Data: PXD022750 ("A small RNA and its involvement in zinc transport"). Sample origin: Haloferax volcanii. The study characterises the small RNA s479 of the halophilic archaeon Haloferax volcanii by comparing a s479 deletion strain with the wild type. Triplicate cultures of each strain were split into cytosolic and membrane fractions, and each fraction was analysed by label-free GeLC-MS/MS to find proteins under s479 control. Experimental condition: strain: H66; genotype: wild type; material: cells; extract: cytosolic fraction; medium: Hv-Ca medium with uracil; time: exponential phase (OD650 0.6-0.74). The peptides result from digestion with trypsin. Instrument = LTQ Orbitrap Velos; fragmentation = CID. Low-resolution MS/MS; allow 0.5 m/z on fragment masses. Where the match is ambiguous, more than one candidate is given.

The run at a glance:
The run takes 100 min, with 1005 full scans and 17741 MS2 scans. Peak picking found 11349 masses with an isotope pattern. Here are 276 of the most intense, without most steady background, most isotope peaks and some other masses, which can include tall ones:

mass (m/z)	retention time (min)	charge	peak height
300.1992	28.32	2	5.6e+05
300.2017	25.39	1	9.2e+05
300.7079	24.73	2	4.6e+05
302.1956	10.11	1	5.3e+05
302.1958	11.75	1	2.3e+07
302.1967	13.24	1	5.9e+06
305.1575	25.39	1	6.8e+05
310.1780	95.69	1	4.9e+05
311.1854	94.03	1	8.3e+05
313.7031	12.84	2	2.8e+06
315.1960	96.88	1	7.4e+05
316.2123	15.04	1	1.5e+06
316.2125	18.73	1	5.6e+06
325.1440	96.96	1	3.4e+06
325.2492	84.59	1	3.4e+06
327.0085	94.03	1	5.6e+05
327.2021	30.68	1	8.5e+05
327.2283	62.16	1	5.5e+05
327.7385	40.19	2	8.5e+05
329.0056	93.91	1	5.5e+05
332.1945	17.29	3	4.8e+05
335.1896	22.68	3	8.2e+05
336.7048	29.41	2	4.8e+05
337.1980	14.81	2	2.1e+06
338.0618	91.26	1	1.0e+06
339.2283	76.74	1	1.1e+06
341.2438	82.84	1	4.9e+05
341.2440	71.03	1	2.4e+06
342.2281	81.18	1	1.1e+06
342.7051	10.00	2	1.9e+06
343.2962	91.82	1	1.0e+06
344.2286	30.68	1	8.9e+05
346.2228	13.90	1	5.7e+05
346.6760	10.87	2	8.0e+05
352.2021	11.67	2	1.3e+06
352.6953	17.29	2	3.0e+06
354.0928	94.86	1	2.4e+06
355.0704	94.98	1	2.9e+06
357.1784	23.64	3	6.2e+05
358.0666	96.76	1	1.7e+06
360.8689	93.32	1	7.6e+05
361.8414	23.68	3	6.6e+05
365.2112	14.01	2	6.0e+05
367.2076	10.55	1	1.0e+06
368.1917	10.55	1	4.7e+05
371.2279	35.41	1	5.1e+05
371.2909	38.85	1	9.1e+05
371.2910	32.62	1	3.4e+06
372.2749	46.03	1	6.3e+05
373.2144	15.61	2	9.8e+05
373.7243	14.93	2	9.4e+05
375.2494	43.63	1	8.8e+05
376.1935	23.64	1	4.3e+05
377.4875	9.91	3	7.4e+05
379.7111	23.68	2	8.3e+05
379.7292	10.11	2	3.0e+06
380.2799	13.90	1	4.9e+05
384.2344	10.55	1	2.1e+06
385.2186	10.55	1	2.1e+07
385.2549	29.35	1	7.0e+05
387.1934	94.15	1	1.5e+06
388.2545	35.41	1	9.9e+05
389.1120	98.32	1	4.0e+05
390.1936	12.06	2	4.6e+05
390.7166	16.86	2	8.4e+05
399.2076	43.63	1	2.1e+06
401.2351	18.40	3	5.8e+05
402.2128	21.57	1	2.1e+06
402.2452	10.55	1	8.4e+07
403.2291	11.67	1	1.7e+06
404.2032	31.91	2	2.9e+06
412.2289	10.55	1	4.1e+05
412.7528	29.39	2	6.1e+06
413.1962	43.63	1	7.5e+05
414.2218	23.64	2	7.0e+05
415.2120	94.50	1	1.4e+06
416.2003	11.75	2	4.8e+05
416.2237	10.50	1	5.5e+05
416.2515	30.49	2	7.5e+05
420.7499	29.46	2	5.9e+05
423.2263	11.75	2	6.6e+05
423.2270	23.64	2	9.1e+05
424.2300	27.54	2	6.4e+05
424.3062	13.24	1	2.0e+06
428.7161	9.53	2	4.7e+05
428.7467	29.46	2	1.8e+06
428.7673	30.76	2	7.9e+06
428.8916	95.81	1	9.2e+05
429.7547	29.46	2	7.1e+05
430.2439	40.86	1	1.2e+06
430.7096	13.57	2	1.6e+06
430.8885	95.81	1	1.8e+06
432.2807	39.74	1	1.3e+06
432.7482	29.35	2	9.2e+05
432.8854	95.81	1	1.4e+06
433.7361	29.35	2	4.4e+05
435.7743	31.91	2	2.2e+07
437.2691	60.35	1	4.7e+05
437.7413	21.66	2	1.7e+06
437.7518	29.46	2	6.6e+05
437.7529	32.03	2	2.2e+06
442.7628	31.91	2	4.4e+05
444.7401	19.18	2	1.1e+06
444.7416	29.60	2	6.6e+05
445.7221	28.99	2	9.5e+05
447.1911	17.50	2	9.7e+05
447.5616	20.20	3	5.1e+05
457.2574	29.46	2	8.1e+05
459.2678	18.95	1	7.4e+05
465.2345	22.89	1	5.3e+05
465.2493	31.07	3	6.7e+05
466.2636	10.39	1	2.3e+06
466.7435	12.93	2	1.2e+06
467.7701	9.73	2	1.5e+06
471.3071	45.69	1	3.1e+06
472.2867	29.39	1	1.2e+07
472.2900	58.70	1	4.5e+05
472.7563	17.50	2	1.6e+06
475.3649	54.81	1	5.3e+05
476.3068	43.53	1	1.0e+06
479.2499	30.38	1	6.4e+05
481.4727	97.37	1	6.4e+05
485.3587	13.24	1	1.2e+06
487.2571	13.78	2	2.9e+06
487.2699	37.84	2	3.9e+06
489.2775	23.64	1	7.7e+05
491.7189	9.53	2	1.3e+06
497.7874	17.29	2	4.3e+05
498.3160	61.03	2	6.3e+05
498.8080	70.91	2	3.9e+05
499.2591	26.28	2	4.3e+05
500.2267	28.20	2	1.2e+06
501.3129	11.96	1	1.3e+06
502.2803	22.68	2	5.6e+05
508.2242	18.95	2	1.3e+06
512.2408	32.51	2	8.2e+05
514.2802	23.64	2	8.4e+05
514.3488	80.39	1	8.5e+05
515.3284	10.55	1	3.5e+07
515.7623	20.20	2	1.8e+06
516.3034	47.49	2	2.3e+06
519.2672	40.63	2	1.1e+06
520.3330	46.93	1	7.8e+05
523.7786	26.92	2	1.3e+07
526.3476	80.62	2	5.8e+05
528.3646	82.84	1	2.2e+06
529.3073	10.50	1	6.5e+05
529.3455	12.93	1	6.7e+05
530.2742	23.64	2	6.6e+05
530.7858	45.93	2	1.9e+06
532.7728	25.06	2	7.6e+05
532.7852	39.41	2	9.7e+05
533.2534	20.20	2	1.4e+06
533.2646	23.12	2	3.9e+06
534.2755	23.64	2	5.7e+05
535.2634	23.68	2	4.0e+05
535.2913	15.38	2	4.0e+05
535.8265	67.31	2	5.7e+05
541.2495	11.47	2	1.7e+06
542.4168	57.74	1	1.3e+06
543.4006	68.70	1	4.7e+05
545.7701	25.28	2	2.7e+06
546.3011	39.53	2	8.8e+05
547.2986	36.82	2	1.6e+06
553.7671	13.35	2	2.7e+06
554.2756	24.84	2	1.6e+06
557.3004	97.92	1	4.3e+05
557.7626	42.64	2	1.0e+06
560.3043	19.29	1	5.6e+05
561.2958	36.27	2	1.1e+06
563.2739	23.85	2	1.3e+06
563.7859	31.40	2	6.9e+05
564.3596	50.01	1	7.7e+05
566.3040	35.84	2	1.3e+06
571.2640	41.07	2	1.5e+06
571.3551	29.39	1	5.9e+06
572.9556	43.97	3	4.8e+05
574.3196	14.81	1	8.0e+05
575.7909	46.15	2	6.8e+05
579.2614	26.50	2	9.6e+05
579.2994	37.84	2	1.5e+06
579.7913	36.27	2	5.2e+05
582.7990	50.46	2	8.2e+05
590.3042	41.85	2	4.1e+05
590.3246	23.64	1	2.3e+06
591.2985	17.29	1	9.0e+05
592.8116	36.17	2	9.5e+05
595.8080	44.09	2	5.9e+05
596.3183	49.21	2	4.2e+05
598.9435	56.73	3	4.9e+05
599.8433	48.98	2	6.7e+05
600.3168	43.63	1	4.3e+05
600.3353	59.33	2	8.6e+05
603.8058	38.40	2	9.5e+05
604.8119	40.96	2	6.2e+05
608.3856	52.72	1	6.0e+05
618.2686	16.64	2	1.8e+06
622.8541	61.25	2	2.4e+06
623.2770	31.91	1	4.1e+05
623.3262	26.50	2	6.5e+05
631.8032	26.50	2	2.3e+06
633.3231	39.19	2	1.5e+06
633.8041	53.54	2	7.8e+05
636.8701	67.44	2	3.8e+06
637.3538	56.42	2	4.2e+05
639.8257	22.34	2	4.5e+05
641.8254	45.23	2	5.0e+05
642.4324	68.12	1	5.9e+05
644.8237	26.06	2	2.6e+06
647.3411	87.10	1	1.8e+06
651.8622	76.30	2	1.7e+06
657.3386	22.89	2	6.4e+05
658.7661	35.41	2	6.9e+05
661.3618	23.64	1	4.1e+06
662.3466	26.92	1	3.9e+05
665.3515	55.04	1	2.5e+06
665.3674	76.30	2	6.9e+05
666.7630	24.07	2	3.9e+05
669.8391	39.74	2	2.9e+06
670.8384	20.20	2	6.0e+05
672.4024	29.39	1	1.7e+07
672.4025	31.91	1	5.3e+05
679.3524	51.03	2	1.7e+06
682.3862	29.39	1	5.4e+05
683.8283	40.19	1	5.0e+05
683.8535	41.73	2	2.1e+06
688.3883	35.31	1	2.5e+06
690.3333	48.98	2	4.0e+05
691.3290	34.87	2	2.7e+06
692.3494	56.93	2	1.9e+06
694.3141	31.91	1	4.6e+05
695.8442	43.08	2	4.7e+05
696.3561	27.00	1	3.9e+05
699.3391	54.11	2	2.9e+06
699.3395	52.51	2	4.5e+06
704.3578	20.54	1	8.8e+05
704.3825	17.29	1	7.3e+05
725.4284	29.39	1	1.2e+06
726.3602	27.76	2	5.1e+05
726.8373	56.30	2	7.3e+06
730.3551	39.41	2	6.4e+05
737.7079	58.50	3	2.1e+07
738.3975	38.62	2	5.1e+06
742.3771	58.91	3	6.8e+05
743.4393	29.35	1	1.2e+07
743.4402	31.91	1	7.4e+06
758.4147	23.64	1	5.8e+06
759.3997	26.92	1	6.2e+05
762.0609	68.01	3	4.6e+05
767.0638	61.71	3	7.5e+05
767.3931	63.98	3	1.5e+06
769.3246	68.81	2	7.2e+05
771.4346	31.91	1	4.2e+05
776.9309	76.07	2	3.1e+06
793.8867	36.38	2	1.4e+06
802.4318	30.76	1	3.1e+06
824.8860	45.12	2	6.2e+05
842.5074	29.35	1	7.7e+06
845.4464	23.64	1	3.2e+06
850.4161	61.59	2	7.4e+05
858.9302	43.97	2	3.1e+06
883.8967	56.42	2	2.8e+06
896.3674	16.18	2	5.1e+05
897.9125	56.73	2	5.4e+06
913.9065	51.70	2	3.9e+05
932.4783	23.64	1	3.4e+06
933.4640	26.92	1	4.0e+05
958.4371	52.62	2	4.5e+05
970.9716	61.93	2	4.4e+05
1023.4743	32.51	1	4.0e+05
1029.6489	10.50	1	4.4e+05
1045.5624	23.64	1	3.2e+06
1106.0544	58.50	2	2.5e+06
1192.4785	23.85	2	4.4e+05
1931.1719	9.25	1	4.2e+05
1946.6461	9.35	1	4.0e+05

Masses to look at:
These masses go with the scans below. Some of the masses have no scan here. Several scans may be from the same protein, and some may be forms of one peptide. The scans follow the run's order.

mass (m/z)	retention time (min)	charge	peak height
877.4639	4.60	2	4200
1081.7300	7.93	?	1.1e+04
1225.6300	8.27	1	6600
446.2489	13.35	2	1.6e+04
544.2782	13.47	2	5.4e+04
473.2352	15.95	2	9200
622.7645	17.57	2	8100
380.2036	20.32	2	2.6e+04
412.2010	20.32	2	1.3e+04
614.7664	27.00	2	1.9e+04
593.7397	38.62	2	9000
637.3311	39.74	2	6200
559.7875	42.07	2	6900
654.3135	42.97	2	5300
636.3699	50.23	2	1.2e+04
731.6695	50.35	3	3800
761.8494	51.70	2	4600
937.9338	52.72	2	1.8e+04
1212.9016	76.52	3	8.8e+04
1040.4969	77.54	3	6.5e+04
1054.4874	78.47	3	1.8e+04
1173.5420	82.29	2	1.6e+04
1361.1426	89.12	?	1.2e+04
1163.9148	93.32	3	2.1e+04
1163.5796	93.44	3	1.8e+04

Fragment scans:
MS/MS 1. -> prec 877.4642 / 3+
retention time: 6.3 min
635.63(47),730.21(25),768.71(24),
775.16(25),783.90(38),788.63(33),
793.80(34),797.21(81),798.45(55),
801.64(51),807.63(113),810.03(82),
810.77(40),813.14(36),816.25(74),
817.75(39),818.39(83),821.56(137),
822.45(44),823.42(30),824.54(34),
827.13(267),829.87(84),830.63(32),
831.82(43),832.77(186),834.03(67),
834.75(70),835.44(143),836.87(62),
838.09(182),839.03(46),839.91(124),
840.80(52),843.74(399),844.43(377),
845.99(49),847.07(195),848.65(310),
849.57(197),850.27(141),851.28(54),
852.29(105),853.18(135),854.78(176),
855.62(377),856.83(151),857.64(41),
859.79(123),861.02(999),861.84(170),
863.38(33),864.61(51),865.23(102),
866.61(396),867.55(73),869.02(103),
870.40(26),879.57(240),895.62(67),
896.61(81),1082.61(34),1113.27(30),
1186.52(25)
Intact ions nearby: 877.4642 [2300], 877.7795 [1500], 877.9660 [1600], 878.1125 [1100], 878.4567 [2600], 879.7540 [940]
What it could be: unassigned

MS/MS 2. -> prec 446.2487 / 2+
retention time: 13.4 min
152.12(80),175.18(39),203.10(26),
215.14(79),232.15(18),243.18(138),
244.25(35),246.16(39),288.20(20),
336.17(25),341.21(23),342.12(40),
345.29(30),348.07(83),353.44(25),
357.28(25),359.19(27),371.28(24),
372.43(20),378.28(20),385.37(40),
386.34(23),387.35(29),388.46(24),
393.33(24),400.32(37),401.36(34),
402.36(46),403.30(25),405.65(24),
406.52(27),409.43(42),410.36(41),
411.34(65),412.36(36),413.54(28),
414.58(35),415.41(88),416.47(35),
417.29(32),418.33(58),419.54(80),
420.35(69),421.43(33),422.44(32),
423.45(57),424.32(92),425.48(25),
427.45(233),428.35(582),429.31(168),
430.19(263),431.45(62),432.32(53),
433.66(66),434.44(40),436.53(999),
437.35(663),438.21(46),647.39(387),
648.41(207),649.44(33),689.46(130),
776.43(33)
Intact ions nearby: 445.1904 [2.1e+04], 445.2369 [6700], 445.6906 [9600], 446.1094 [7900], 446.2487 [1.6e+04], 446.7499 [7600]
What it could be: {"TTSATAIAR": "low, 45%"}
Source protein: Replication factor C small subunit (rfcS, A0A558FSZ8), if the peptide is right
Peak identities: 246.16 is y2 +AR, 359.19 is y3 +I, 430.19 is y4 +A, 689.46 is y7 +SAT, 203.10 is b2 +TT, 341.21 is y3-H2O

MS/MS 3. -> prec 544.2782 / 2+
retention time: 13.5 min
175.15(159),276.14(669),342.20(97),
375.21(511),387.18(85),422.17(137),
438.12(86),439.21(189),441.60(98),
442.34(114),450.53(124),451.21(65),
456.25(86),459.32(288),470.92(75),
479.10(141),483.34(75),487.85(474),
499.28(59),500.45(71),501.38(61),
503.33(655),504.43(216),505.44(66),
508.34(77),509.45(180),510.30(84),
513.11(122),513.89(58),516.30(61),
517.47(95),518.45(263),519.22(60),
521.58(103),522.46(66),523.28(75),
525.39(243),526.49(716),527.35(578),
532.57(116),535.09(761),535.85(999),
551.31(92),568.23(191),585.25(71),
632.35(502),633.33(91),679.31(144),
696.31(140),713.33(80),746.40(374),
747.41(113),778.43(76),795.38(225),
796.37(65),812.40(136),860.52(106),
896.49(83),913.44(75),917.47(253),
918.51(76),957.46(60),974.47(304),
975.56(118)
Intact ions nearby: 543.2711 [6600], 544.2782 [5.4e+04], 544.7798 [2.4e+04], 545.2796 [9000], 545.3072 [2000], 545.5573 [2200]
What it could be: not identified

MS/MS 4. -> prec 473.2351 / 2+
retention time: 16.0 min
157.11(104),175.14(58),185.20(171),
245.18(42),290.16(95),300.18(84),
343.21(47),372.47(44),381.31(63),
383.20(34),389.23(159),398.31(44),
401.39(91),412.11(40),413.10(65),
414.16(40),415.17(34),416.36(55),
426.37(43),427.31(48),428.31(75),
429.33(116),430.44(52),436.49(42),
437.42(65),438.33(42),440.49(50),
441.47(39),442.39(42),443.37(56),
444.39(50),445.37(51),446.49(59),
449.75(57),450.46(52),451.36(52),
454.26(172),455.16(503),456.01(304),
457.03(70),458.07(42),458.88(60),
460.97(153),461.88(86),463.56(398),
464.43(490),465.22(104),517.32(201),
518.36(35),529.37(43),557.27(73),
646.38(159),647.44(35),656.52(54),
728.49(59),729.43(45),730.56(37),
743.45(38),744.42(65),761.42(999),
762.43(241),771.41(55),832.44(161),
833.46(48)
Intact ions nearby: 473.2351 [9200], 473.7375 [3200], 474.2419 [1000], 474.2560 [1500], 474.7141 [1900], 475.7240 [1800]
What it could be: {"LADEQVDR": "high, 99%"}
Source protein: DUF2110 family protein (FQA18_16215, A0A558G791)
Peak identities: 175.14 is y1 +R, 290.16 is y2 +D, 389.23 is y3 +V, 517.32 is y4 +Q, 646.38 is y5 +E, 761.42 is y6 +D, 832.44 is y7 +A, 185.20 is b2 +LA, 300.18 is b3 +D, 429.33 is b4 +E, 557.27 is b5 +Q, 656.52 is b6 +V, 771.41 is b7 +D, 744.42 is y6-NH3, 157.11 is y1-H2O or a2, 464.43 is prec-H2O++, 518.36 is y4 M+1, 647.44 is y5 M+1, 762.43 is y6 M+1, 833.46 is y7 M+1

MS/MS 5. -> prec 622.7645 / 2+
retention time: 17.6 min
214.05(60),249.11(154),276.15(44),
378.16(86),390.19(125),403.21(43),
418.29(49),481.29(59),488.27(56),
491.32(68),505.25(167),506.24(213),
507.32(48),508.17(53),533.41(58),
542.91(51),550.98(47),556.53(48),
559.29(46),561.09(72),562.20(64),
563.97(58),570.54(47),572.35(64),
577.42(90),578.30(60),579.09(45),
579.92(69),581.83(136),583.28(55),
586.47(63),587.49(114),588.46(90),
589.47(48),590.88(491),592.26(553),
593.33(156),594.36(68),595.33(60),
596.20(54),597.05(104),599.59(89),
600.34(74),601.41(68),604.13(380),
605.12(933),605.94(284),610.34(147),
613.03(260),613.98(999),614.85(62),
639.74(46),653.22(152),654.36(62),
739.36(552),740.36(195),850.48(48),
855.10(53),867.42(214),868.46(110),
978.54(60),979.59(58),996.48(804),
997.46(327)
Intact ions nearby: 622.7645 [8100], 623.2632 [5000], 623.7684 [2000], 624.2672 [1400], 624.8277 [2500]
What it could be: {"TM(+15.99)EQFSDNTR": "high, 99%"}
Source protein: Replication factor C small subunit (rfcS, A0A558FSZ8)
Peak identities: 276.15 is y2 +TR, 390.19 is y3 +N, 505.25 is y4 +D, 592.26 is y5 +S, 739.36 is y6 +F, 867.42 is y7 +Q, 996.48 is y8 +E, 572.35 is y9++ +M(+15.99), 249.11 is b2 +TM(+15.99), 378.16 is b3 +E, 506.24 is b4 +Q, 653.22 is b5 +F, 740.36 is b6 +S, 850.48 is y7-NH3, 978.54 is y8-H2O, 613.98 is prec-H2O++, 507.32 is b4 M+1, 593.33 is y5 M+1, 654.36 is b5 M+1, 868.46 is y7 M+1, 997.46 is y8 M+1

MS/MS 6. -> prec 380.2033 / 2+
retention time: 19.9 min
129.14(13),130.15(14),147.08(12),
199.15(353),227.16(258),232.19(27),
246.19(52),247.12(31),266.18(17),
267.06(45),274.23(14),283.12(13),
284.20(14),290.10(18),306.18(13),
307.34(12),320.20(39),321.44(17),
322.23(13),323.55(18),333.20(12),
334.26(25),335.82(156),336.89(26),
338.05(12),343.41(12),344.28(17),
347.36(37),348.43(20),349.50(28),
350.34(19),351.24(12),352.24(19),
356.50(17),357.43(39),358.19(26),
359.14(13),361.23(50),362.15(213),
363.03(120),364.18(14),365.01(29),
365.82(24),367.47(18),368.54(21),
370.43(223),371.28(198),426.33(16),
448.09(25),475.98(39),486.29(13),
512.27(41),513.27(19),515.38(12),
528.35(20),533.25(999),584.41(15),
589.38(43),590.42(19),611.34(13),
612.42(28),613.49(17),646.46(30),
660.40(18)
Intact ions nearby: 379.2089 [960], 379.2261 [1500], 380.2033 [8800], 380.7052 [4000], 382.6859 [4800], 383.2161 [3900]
What it could be: {"LIGEN(+0.98)GR": "fairly high, 95%"}
Source protein: RNA-processing protein (FQA18_10295, A0A6C0UMS7)
Peak identities: 232.19 is y2 +GR, 347.36 is y3 +N(+0.98), 533.25 is y5 +GE, 646.46 is y6 +I, 227.16 is b2 +LI, 528.35 is b5 +GEN(+0.98), 199.15 is a2

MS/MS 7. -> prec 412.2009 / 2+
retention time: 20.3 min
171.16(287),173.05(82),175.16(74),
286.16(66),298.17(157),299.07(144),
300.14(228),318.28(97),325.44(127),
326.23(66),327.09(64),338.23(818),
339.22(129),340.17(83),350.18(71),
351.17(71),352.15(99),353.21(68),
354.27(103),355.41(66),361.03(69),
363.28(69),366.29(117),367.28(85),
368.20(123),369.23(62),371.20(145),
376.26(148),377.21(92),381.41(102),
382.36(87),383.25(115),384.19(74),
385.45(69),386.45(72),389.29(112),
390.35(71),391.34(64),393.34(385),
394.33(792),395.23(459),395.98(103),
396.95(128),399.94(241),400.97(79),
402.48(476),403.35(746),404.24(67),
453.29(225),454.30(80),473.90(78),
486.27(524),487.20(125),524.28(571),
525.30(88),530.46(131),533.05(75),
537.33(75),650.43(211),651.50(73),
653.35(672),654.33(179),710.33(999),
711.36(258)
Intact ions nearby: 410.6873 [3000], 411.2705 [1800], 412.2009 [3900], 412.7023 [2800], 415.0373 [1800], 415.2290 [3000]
What it could be: {"IGEADYR": "high, 99%"}
Source protein: Replication factor C small subunit (rfcS, A0A558FSZ8)
Peak identities: 175.16 is y1 +R, 338.23 is y2 +Y, 453.29 is y3 +D, 524.28 is y4 +A, 653.35 is y5 +E, 710.33 is y6 +G, 171.16 is b2 +IG, 300.14 is b3 +E, 371.20 is b4 +A, 486.27 is b5 +D, 403.35 is prec-H2O++, 454.30 is y3 M+1, 487.20 is b5 M+1, 525.30 is y4 M+1, 654.33 is y5 M+1, 711.36 is y6 M+1

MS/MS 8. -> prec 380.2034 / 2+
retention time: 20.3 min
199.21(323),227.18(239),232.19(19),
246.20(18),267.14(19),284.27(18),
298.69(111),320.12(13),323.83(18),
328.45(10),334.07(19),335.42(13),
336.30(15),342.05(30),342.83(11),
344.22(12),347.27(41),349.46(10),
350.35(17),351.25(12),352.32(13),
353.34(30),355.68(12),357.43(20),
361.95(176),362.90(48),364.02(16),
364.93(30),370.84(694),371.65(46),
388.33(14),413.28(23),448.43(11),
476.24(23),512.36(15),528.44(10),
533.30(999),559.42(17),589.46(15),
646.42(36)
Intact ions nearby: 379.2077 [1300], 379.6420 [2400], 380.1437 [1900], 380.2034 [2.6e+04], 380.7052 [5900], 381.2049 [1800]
The same precursor as scan 6 and at about the same time. Shared peaks include that scan's b2, y3, y5 and y6.
What it could be: {"LIGEN(+0.98)GR": "high, 98%"}
Source protein: RNA-processing protein (FQA18_10295, A0A6C0UMS7)
Peak identities: 347.27 is y3 +N(+0.98)GR, 476.24 is y4 +E, 533.30 is y5 +G, 646.42 is y6 +I, 227.18 is b2 +LI, 413.28 is b4 +GE, 199.21 is a2, 370.84 is prec-H2O++

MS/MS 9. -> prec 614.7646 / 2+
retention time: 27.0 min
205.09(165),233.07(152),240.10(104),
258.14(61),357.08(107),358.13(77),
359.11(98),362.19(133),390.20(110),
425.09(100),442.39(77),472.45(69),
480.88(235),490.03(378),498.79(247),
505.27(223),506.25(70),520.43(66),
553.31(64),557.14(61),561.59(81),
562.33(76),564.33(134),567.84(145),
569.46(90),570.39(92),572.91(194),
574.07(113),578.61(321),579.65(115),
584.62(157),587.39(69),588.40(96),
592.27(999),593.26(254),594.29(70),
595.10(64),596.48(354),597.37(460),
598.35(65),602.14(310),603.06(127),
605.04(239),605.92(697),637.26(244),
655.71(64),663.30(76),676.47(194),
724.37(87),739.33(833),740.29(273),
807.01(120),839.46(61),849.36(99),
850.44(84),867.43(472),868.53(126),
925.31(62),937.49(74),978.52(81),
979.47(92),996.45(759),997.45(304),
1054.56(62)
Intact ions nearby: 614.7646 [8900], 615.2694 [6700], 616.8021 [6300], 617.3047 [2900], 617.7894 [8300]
Compared with scan 5, the neutral mass is about 16.00 Da lighter. Shared peaks include that scan's y3, y4, y5, y6, y7 and y8. Moved by the same mass, divided by the ion's charge: that scan's b2 to 233.07, b3 to 362.19, b5 to 637.26, b6 to 724.37, y9++ to 564.33.
What it could be: {"TMEQFSDNTR": "high, 99%"}
Source protein: Replication factor C small subunit (rfcS, A0A558FSZ8)
Peak identities: 390.20 is y3 +NTR, 505.27 is y4 +D, 592.27 is y5 +S, 739.33 is y6 +F, 867.43 is y7 +Q, 996.45 is y8 +E, 498.79 is y8++, 564.33 is y9++ +M, 233.07 is b2 +TM, 362.19 is b3 +E, 637.26 is b5 +QF, 724.37 is b6 +S, 839.46 is b7 +D, 1054.56 is b9 +NT, 258.14 is y2-H2O, 849.36 is y7-H2O, 205.09 is a2, 925.31 is a8, 490.03 is b4 or y8-H2O++, 605.92 is prec-H2O++, 506.25 is y4 M+1, 593.26 is y5 M+1, 740.29 is y6 M+1, 868.53 is y7 M+1, 997.45 is y8 M+1

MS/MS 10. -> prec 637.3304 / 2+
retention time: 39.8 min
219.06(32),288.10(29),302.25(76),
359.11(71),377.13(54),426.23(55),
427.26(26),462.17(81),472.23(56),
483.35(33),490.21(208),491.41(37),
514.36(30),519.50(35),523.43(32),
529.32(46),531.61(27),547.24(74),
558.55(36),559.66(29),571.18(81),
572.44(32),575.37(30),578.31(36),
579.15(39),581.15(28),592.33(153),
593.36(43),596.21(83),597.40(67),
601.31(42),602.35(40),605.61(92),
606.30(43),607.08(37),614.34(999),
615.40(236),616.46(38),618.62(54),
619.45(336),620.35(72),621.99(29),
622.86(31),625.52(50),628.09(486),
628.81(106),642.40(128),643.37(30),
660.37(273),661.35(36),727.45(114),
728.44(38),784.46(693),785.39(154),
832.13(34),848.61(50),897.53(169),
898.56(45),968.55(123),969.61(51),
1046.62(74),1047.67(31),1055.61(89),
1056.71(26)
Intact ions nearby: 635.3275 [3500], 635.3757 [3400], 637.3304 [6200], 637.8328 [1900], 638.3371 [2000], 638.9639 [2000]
What it could be: {"M(+15.99)ASALGLPENVR": "high, 99%"}
Source protein: Transcription initiation factor IIB (tfb6, D4GU95)
Peak identities: 614.34 is y5, 727.45 is y6 +L, 784.46 is y7 +G, 897.53 is y8 +L, 968.55 is y9 +A, 1055.61 is y10 +S, 219.06 is b2 +M(+15.99)A, 377.13 is b4 +SA, 490.21 is b5 +L, 547.24 is b6 +G, 660.37 is b7 +L, 288.10 is b3-H2O, 359.11 is b4-H2O, 472.23 is b5-H2O, 529.32 is b6-H2O, 642.40 is b7-H2O, 462.17 is a5, 628.09 is prec-H2O++, 615.40 is y5 M+1, 643.37 is b7-H2O M+1, 661.35 is b7 M+1, 728.44 is y6 M+1, 785.39 is y7 M+1, 898.56 is y8 M+1, 969.61 is y9 M+1, 1056.71 is y10 M+1

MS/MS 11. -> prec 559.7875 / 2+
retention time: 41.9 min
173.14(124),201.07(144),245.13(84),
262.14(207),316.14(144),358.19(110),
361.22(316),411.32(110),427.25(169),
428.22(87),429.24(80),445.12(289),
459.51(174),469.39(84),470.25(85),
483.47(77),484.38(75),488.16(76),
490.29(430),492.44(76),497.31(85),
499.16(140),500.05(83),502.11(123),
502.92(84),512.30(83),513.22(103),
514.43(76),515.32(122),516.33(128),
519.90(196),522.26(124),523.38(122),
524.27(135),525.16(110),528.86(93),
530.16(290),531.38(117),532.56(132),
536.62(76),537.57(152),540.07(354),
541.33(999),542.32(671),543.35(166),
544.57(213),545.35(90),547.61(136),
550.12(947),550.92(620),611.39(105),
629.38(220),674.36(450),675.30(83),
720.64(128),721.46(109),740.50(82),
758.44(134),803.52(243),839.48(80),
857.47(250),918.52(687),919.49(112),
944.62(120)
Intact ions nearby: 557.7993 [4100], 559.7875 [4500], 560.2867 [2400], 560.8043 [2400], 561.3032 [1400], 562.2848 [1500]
What it could be: {"SLDEIAEVSR": "high, 99%"}
Source protein: Transcription initiation factor IIB (tfb6, D4GU95)
Peak identities: 262.14 is y2 +SR, 361.22 is y3 +V, 490.29 is y4 +E, 674.36 is y6 +IA, 803.52 is y7 +E, 918.52 is y8 +D, 516.33 is y9++ +L, 201.07 is b2 +SL, 316.14 is b3 +D, 445.12 is b4 +E, 629.38 is b6 +IA, 758.44 is b7 +E, 857.47 is b8 +V, 245.13 is y2-NH3, 427.25 is b4-H2O, 611.39 is b6-H2O, 839.48 is b8-H2O, 173.14 is a2, 675.30 is y6 M+1, 919.49 is y8 M+1

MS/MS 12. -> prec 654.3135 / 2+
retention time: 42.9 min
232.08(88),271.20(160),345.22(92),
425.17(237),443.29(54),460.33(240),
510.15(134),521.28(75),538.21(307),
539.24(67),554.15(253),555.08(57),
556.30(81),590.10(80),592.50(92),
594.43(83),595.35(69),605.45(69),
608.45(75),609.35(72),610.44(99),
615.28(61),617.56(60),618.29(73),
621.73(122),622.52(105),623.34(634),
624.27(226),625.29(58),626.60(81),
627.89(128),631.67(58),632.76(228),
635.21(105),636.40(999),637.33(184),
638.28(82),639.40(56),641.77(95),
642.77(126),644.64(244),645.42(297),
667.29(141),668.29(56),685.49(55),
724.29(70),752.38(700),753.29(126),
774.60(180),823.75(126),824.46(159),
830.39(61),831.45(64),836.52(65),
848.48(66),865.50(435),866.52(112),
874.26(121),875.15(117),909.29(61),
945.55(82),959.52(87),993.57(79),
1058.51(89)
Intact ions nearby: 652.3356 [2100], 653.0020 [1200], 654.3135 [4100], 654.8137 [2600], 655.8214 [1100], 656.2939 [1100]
What it could be: {"EANQLEYDLGR": "high, 99%"}
Source protein: AAA family ATPase (JK351_03315, A0A8T5C815)
Peak identities: 232.08 is y2 +GR, 345.22 is y3 +L, 460.33 is y4 +D, 623.34 is y5 +Y, 752.38 is y6 +E, 865.50 is y7 +L, 993.57 is y8 +Q, 590.10 is y10++ +AN, 556.30 is b5, 685.49 is b6 +E, 605.45 is y5-H2O, 425.17 is b4-H2O, 538.21 is b5-H2O, 667.29 is b6-H2O, 830.39 is b7-H2O, 831.45 is b7-NH3, 945.55 is b8-H2O, 1058.51 is b9-H2O, 645.42 is prec-H2O++, 624.27 is y5 M+1, 753.29 is y6 M+1, 866.52 is y7 M+1

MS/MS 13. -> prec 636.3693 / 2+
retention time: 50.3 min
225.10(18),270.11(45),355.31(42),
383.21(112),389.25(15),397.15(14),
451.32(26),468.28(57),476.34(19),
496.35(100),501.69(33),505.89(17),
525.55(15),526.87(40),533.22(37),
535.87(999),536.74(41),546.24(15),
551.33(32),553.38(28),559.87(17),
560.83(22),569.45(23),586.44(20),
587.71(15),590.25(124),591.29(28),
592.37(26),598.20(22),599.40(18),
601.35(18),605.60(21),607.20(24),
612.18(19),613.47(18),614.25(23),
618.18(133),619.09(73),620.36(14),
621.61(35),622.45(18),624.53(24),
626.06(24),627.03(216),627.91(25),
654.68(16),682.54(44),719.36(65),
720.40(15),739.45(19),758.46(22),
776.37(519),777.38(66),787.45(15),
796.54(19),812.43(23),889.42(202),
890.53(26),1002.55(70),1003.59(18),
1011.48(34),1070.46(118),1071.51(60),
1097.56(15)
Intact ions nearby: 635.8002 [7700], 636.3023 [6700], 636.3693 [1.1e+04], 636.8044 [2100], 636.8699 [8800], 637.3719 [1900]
What it could be: {"IGVLIGEGGSTLR": "high, 99%"}
Source protein: RNA-processing protein (FQA18_10295, A0A6C0UMS7)
Peak identities: 389.25 is y3 +TLR, 533.22 is y5 +GS, 590.25 is y6 +G, 719.36 is y7 +E, 776.37 is y8 +G, 889.42 is y9 +I, 1002.55 is y10 +L, 551.33 is y11++ +V, 270.11 is b3 +IGV, 383.21 is b4 +L, 496.35 is b5 +I, 553.38 is b6 +G, 1097.56 is b12, 355.31 is a4, 468.28 is a5, 627.03 is prec-H2O++, 591.29 is y6 M+1, 720.40 is y7 M+1, 777.38 is y8 M+1, 890.53 is y9 M+1, 1003.59 is y10 M+1

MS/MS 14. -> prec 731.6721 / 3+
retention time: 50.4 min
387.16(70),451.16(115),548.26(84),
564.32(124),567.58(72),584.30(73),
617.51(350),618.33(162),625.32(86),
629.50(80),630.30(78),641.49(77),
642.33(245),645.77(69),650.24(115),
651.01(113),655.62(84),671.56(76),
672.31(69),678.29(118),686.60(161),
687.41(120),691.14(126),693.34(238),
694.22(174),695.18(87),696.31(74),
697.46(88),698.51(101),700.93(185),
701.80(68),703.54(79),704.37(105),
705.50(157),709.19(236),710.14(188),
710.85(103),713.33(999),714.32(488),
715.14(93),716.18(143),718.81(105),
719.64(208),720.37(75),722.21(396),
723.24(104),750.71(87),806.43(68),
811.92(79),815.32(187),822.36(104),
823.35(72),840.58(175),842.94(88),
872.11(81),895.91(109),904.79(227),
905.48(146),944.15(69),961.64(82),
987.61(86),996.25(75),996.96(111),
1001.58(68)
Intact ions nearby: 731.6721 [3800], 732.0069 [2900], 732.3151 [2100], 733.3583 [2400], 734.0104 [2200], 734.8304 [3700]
What it could be: {"EAAIEALREDSDAEEIEM(+15.99)R": "high, 99%"}
Source protein: CDC48 family AAA ATPase (FQA18_03900, A0A558GDU7)
Peak identities: 451.16 is y3 +EM(+15.99)R, 564.32 is y4 +I, 693.34 is y5 +E, 822.36 is y6 +E, 548.26 is y9++ +SDA, 840.58 is y14++, 961.64 is y16++ +IE, 996.96 is y17++ +A, 698.51 is b7, 686.60 is b13++, 815.32 is b15++ +EE, 872.11 is b16++ +I, 584.30 is b11-H2O++, 806.43 is b15-H2O++, 823.35 is y6 M+1

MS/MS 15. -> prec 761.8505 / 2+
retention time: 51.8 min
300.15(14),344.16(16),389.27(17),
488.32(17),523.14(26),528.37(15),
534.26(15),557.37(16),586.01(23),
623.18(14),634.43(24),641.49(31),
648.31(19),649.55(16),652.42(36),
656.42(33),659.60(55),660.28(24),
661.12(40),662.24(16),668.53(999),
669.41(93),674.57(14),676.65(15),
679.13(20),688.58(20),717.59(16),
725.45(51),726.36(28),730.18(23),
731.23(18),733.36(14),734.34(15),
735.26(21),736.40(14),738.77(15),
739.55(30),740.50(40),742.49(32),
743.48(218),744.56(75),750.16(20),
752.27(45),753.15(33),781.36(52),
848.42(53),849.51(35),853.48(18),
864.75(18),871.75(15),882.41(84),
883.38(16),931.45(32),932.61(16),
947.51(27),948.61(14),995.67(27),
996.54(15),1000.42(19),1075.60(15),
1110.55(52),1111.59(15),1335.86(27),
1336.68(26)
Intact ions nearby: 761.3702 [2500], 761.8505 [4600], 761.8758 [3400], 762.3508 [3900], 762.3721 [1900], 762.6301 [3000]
What it could be: {"ALDLDLTEEDM(+15.99)NK": "high, 99%"}
Source protein: DNA-directed RNA polymerase subunit Rpo1N (rpoA1, D4GZX6)
Peak identities: 652.42 is y5, 781.36 is y6 +E, 882.41 is y7 +T, 1110.55 is y9 +DL, 641.49 is b6, 742.49 is b7 +T, 634.43 is y5-H2O, 725.45 is b7-NH3, 726.36 is b7-NH3 M+1, 883.38 is y7 M+1, 1111.59 is y9 M+1

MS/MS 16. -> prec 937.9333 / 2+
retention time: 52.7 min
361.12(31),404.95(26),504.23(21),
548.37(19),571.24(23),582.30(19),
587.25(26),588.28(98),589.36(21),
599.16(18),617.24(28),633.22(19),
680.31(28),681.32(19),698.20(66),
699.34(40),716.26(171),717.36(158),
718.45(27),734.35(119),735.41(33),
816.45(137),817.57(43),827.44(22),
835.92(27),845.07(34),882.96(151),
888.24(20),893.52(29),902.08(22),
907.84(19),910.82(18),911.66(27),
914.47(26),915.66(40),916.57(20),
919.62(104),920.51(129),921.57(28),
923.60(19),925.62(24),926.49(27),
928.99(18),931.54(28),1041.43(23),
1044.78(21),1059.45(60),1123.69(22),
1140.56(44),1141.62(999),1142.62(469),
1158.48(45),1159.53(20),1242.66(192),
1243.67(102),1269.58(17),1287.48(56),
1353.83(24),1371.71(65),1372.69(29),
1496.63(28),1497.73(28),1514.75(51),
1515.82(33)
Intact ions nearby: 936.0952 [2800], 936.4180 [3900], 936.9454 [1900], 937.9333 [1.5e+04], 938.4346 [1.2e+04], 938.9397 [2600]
What it could be: {"VSSDDETPIDVENIADR": "high, 99%"}
Source protein: DNA-directed RNA polymerase subunit Rpo1N (rpoA1, D4GZX6)
Peak identities: 588.28 is y5, 717.36 is y6 +E, 816.45 is y7 +V, 931.54 is y8 +D, 1141.62 is y10 +PI, 1242.66 is y11 +T, 1371.71 is y12 +E, 845.07 is y15++ +SDD, 504.23 is b5, 633.22 is b6 +E, 734.35 is b7 +T, 1059.45 is b10 +PID, 1158.48 is b11 +V, 1287.48 is b12 +E, 1514.75 is b14 +NI, 914.47 is y8-NH3, 1123.69 is y10-H2O, 1353.83 is y12-H2O, 716.26 is b7-H2O, 926.49 is b9-H2O, 1041.43 is b10-H2O, 1140.56 is b11-H2O, 1269.58 is b12-H2O, 1496.63 is b14-H2O, 589.36 is y5 M+1, 718.45 is y6 M+1, 735.41 is b7 M+1, 817.57 is y7 M+1, 1142.62 is y10 M+1, 1159.53 is b11 M+1, 1243.67 is y11 M+1, 1372.69 is y12 M+1, 1515.82 is b14 M+1

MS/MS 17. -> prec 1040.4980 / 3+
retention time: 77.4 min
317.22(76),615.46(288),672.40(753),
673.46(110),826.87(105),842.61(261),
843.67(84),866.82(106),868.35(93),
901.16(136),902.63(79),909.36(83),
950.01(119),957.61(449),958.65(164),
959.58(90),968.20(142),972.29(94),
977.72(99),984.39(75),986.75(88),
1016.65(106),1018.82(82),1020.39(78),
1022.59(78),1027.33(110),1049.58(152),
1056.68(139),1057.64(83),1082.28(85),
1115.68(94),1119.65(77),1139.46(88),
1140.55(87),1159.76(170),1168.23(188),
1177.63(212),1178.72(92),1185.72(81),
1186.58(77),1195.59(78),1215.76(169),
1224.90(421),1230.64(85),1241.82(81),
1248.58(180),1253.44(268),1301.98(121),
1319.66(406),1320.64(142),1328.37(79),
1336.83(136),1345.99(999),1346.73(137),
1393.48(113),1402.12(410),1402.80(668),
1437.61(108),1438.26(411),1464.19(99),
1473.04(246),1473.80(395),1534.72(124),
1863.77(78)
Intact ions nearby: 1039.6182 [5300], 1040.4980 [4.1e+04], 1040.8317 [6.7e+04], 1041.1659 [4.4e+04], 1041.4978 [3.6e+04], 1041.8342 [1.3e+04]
What it could be: {"EAGFESVDDVQAASQSELAEVDGIGNALAAR": "fairly high, 90%"}
Source protein: Large ribosomal subunit protein eL32 (FQA18_18285, A0A558FWI8)
Peak identities: 317.22 is y3 +AAR, 615.46 is y6 +NAL, 672.40 is y7 +G, 842.61 is y9 +GI, 957.61 is y10 +D, 1056.68 is y11 +V, 1185.72 is y12 +E, 901.16 is y18++, 972.29 is y20++ +AA, 1049.58 is b10, 1177.63 is b11 +Q, 1248.58 is b12 +A, 1319.66 is b13 +A, 1534.72 is b15 +SQ, 1863.77 is b18 +SEL, 968.20 is b19++ +A, 1082.28 is b21++ +EV, 1139.46 is b22++ +D, 1168.23 is b23++ +G, 1224.90 is b24++ +I, 1253.44 is b25++ +G, 1345.99 is b27++ +NA, 1402.12 is b28++ +L, 1437.61 is b29++ +A, 1027.33 is y21-H2O++, 1230.64 is b12-H2O, 1215.76 is b24-H2O++, 1336.83 is b27-H2O++, 1393.48 is b28-H2O++, 1464.19 is b30-H2O++, 673.46 is y7 M+1, 843.67 is y9 M+1, 958.65 is y10 M+1, 1057.64 is y11 M+1, 1178.72 is b11 M+1, 1186.58 is y12 M+1, 1320.64 is b13 M+1

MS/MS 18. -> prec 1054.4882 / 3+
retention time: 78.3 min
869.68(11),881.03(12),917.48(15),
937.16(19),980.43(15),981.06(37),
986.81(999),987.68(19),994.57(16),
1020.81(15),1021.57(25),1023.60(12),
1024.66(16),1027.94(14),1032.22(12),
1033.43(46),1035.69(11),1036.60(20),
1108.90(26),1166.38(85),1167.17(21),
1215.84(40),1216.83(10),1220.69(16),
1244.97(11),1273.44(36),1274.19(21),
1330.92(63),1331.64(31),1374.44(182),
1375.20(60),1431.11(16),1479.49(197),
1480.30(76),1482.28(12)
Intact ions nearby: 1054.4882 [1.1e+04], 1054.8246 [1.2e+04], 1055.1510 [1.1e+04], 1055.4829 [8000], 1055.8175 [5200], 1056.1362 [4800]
What it could be: {"GM(+15.99)PLSDDVDLDDLADDTHGFVGADIEALTK": "fairly high, 90%"}
Source protein: CDC48 family AAA ATPase (FQA18_03900, A0A558GDU7)
Peak identities: 1108.90 is y21++, 1166.38 is y22++ +D, 1215.84 is y23++ +V, 1273.44 is y24++ +D, 1330.92 is y25++ +D, 1374.44 is y26++ +S, 1479.49 is y28++ +PL, 986.81 is y28+++

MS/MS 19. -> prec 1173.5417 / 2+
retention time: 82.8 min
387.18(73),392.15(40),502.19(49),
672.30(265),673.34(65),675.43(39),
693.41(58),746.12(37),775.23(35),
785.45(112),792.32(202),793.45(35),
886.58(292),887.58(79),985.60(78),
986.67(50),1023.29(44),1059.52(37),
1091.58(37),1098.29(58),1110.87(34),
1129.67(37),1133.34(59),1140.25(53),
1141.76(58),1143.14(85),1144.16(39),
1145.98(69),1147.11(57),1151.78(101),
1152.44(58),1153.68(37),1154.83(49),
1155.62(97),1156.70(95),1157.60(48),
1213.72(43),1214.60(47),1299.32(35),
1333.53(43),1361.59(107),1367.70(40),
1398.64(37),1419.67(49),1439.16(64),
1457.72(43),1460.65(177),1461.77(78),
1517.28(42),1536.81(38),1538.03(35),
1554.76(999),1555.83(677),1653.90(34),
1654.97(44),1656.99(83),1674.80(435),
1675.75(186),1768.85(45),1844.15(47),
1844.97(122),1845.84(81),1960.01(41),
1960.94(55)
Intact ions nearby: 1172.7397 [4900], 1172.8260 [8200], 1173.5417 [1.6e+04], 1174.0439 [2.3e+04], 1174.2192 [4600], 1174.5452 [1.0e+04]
What it could be: {"DWFEDVPDEDLVTLGIDPDR": "high, 99%"}
Source protein: DNA-directed RNA polymerase subunit Rpo1N (rpoA1, D4GZX6)
Peak identities: 387.18 is y3 +PDR, 502.19 is y4 +D, 672.30 is y6 +GI, 785.45 is y7 +L, 886.58 is y8 +T, 985.60 is y9 +V, 1213.72 is y11 +DL, 1457.72 is y13 +DE, 1554.76 is y14 +P, 1653.90 is y15 +V, 1768.85 is y16 +D, 693.41 is b5, 792.32 is b6 +V, 1133.34 is b9 +PDE, 1361.59 is b11 +DL, 1460.65 is b12 +V, 1674.80 is b14 +TL, 1844.97 is b16 +GI, 1960.01 is b17 +D, 1536.81 is y14-H2O, 1333.53 is a11, 673.34 is y6 M+1, 793.45 is b6 M+1, 887.58 is y8 M+1, 986.67 is y9 M+1, 1461.77 is b12 M+1, 1555.83 is y14 M+1, 1654.97 is y15 M+1, 1675.75 is b14 M+1, 1845.84 is b16 M+1, 1960.94 is b17 M+1

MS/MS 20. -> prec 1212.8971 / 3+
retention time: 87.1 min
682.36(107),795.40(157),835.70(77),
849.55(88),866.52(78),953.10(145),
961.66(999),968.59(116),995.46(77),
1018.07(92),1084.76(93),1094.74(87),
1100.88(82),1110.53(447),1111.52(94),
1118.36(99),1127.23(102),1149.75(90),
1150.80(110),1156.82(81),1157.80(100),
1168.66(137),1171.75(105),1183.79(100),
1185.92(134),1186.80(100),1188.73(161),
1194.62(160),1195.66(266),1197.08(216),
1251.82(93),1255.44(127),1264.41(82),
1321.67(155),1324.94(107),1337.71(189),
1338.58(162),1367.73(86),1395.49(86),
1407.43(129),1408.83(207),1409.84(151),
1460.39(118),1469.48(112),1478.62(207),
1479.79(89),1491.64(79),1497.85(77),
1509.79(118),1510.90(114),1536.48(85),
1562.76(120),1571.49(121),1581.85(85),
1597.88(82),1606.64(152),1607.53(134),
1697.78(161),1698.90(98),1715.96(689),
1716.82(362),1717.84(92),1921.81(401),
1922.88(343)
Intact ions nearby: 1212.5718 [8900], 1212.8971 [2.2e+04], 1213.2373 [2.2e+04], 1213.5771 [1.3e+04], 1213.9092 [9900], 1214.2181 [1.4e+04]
What it could be: {"AIM(+15.99)HFGLSIGIDDESIPDEATAQVDEAIDAAYDK": "fairly high, 90%"}
Source protein: DNA-directed RNA polymerase subunit Rpo1N (rpoA1, D4GZX6)
Peak identities: 682.36 is y6, 795.40 is y7 +I, 866.52 is y8 +A, 995.46 is y9 +E, 1110.53 is y10 +D, 1337.71 is y12 +QV, 1408.83 is y13 +A, 1509.79 is y14 +T, 1921.81 is y18, 961.66 is y18++, 1018.07 is y19++ +I, 1183.79 is y22++ +DES, 1156.82 is b11, 1715.96 is b16, 1150.80 is b22++, 1264.41 is b24++ +QV, 1321.67 is b25++ +D, 1478.62 is b28++ +EAI, 1571.49 is b30++ +DA, 1491.64 is y14-H2O, 968.59 is b9-H2O, 1497.85 is b14-H2O, 1697.78 is b16-H2O, 1469.48 is b28-H2O++, 1597.88 is b31-H2O++, 849.55 is y8-NH3 or b16-H2O++, 1111.52 is y10 M+1, 1338.58 is y12 M+1, 1409.84 is y13 M+1, 1510.90 is y14 M+1, 1698.90 is b16-H2O M+1, 1716.82 is b16 M+1, 1922.88 is y18 M+1

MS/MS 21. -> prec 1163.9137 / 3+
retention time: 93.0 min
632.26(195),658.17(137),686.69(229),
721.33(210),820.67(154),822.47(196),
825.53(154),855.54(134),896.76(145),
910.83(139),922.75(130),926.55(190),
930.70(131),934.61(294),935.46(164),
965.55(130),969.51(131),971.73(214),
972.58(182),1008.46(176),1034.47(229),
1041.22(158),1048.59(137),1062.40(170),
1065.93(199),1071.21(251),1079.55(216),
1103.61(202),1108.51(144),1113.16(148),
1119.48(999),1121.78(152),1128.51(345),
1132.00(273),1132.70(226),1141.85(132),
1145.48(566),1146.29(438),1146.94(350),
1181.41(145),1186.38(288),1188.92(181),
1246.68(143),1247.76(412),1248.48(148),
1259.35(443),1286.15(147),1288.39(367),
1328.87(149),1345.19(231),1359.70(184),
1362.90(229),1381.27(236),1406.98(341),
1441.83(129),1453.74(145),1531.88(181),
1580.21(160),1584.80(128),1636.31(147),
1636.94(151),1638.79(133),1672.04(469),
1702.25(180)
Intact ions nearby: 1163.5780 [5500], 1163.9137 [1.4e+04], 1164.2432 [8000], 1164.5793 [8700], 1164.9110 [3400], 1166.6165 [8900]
What it could be: {"VGDTVSIEDGQLVQGTIDEDAVGAFGGEIVDALAK isolated at M+1": "low, 55%"}
Source protein: DNA-directed RNA polymerase subunit Rpo1N (rpoA1, D4GZX6), if the peptide is right
Peak identities: 1119.48 is y11, 1247.76 is y13 +GA, 1441.83 is b14, 1121.78 is b22++, 1259.35 is b25++ +GAF, 1580.21 is b32++, 1636.31 is b33++ +L, 1672.04 is b34++ +A

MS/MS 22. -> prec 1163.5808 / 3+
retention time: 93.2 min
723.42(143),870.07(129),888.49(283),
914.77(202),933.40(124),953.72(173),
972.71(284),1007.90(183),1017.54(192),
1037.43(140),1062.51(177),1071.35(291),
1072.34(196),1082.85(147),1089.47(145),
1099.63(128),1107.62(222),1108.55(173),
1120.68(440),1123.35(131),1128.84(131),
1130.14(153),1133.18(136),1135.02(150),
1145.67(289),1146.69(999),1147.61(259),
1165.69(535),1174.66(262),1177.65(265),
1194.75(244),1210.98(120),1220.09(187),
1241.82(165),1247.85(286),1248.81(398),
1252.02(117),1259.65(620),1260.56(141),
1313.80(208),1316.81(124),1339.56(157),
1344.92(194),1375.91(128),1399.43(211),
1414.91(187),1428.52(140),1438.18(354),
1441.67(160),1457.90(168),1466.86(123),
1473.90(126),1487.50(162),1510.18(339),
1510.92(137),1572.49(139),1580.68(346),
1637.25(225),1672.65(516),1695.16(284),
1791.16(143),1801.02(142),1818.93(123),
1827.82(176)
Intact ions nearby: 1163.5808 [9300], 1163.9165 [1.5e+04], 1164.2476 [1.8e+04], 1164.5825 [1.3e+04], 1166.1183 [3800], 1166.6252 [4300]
What it could be: {"VGDTVSIEDGQLVQGTIDEDAVGAFGGEIVDALAK": "fairly high, 90%"}
Source protein: DNA-directed RNA polymerase subunit Rpo1N (rpoA1, D4GZX6)
Peak identities: 972.71 is y10, 1247.85 is y13 +GAF, 1194.75 is y24++, 1344.92 is y27++ +DGQ, 1313.80 is b13, 1441.67 is b14 +Q, 914.77 is b18++, 1428.52 is b29-H2O++

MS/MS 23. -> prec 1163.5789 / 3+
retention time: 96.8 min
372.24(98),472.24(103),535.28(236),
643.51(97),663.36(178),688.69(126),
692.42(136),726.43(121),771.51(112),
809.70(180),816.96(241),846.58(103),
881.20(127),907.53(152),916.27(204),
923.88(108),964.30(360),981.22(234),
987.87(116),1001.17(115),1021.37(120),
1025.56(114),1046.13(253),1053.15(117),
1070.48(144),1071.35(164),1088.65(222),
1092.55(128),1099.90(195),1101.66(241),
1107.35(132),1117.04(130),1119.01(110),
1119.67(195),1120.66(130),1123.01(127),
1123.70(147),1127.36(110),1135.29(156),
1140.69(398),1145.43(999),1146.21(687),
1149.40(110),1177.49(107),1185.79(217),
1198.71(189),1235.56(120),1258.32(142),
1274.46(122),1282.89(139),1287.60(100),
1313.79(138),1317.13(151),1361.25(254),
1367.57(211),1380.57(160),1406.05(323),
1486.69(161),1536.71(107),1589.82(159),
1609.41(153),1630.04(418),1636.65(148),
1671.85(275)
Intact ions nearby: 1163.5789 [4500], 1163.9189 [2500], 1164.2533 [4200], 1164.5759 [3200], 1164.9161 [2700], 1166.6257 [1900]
What it could be: {"VGDTVSIEDGQLVQGTIDEDAVGAFGGEIVDALAK": "low, 60%"}
Source protein: DNA-directed RNA polymerase subunit Rpo1N (rpoA1, D4GZX6), if the peptide is right
Peak identities: 1119.67 is y11, 1088.65 is y22++, 1609.41 is y32++, 472.24 is b5, 1313.79 is b13, 1380.57 is b28++, 1486.69 is b30++ +IV, 1636.65 is b33++ +DAL, 1671.85 is b34++ +A, 1101.66 is b11 or y11-H2O, 1185.79 is b24++ or y24-H2O++, 1287.60 is b26++ or y26++, 1120.66 is y11 M+1

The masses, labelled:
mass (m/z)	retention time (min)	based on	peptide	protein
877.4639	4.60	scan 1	unknown	-
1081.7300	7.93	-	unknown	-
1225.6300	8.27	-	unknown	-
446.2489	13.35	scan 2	TTSATAIAR (only a guess)	rfcS, if the peptide is right
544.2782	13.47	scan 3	unknown	-
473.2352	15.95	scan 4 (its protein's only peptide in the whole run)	LADEQVDR	DUF2110 family protein (A0A558G791) (rests on one peptide)
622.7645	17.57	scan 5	TM(+15.99)EQFSDNTR	rfcS
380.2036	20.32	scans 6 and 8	LIGEN(+0.98)GR	RNA-processing protein (A0A6C0UMS7)
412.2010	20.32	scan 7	IGEADYR	rfcS
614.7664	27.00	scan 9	TMEQFSDNTR	rfcS
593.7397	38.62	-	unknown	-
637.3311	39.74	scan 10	M(+15.99)ASALGLPENVR	tfb6
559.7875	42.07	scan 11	SLDEIAEVSR	tfb6
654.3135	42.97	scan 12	EANQLEYDLGR	AAA family ATPase (A0A8T5C815)
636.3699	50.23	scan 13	IGVLIGEGGSTLR	RNA-processing protein (A0A6C0UMS7)
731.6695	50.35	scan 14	EAAIEALREDSDAEEIEM(+15.99)R	CDC48 family AAA ATPase (A0A558GDU7)
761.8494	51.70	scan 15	ALDLDLTEEDM(+15.99)NK	rpoA1
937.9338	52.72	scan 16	VSSDDETPIDVENIADR	rpoA1
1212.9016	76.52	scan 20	AIM(+15.99)HFGLSIGIDDESIPDEATAQVDEAIDAAYDK	rpoA1
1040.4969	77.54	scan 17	EAGFESVDDVQAASQSELAEVDGIGNALAAR	Large ribosomal subunit protein eL32 (A0A558FWI8)
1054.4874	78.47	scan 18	GM(+15.99)PLSDDVDLDDLADDTHGFVGADIEALTK	CDC48 family AAA ATPase (A0A558GDU7)
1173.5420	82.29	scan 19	DWFEDVPDEDLVTLGIDPDR	rpoA1
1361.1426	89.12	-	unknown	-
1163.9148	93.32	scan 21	VGDTVSIEDGQLVQGTIDEDAVGAFGGEIVDALAK isolated at M+1 (uncertain)	rpoA1, if the peptide is right
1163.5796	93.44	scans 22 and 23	VGDTVSIEDGQLVQGTIDEDAVGAFGGEIVDALAK	rpoA1

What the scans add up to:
- Scans 5, 7 and 9: 2 peptides of Replication factor C small subunit (rfcS, A0A558FSZ8). These scans cover residues 134-143 and 298-304 of its 327 residues. Scan 2 may belong here too.
- Scans 6, 8 and 13: 2 peptides of RNA-processing protein (FQA18_10295, A0A6C0UMS7). These scans cover residues 11-23 and 105-111 of its 180 residues.
- Scans 10 and 11: 2 peptides of Transcription initiation factor IIB (tfb6, D4GU95). These scans cover residues 157-168 and 209-218 of its 335 residues.
- Scans 14 and 18: 2 peptides of CDC48 family AAA ATPase (FQA18_03900, A0A558GDU7). These scans cover residues 372-401 and 676-694 of its 743 residues.
- Scans 15, 16, 19, 20 and 22: 5 peptides of DNA-directed RNA polymerase subunit Rpo1N (rpoA1, D4GZX6). These scans cover residues 234-246, 254-273, 640-674, 695-728 and 917-933 of its 976 residues. Scans 21 and 23 may belong here too.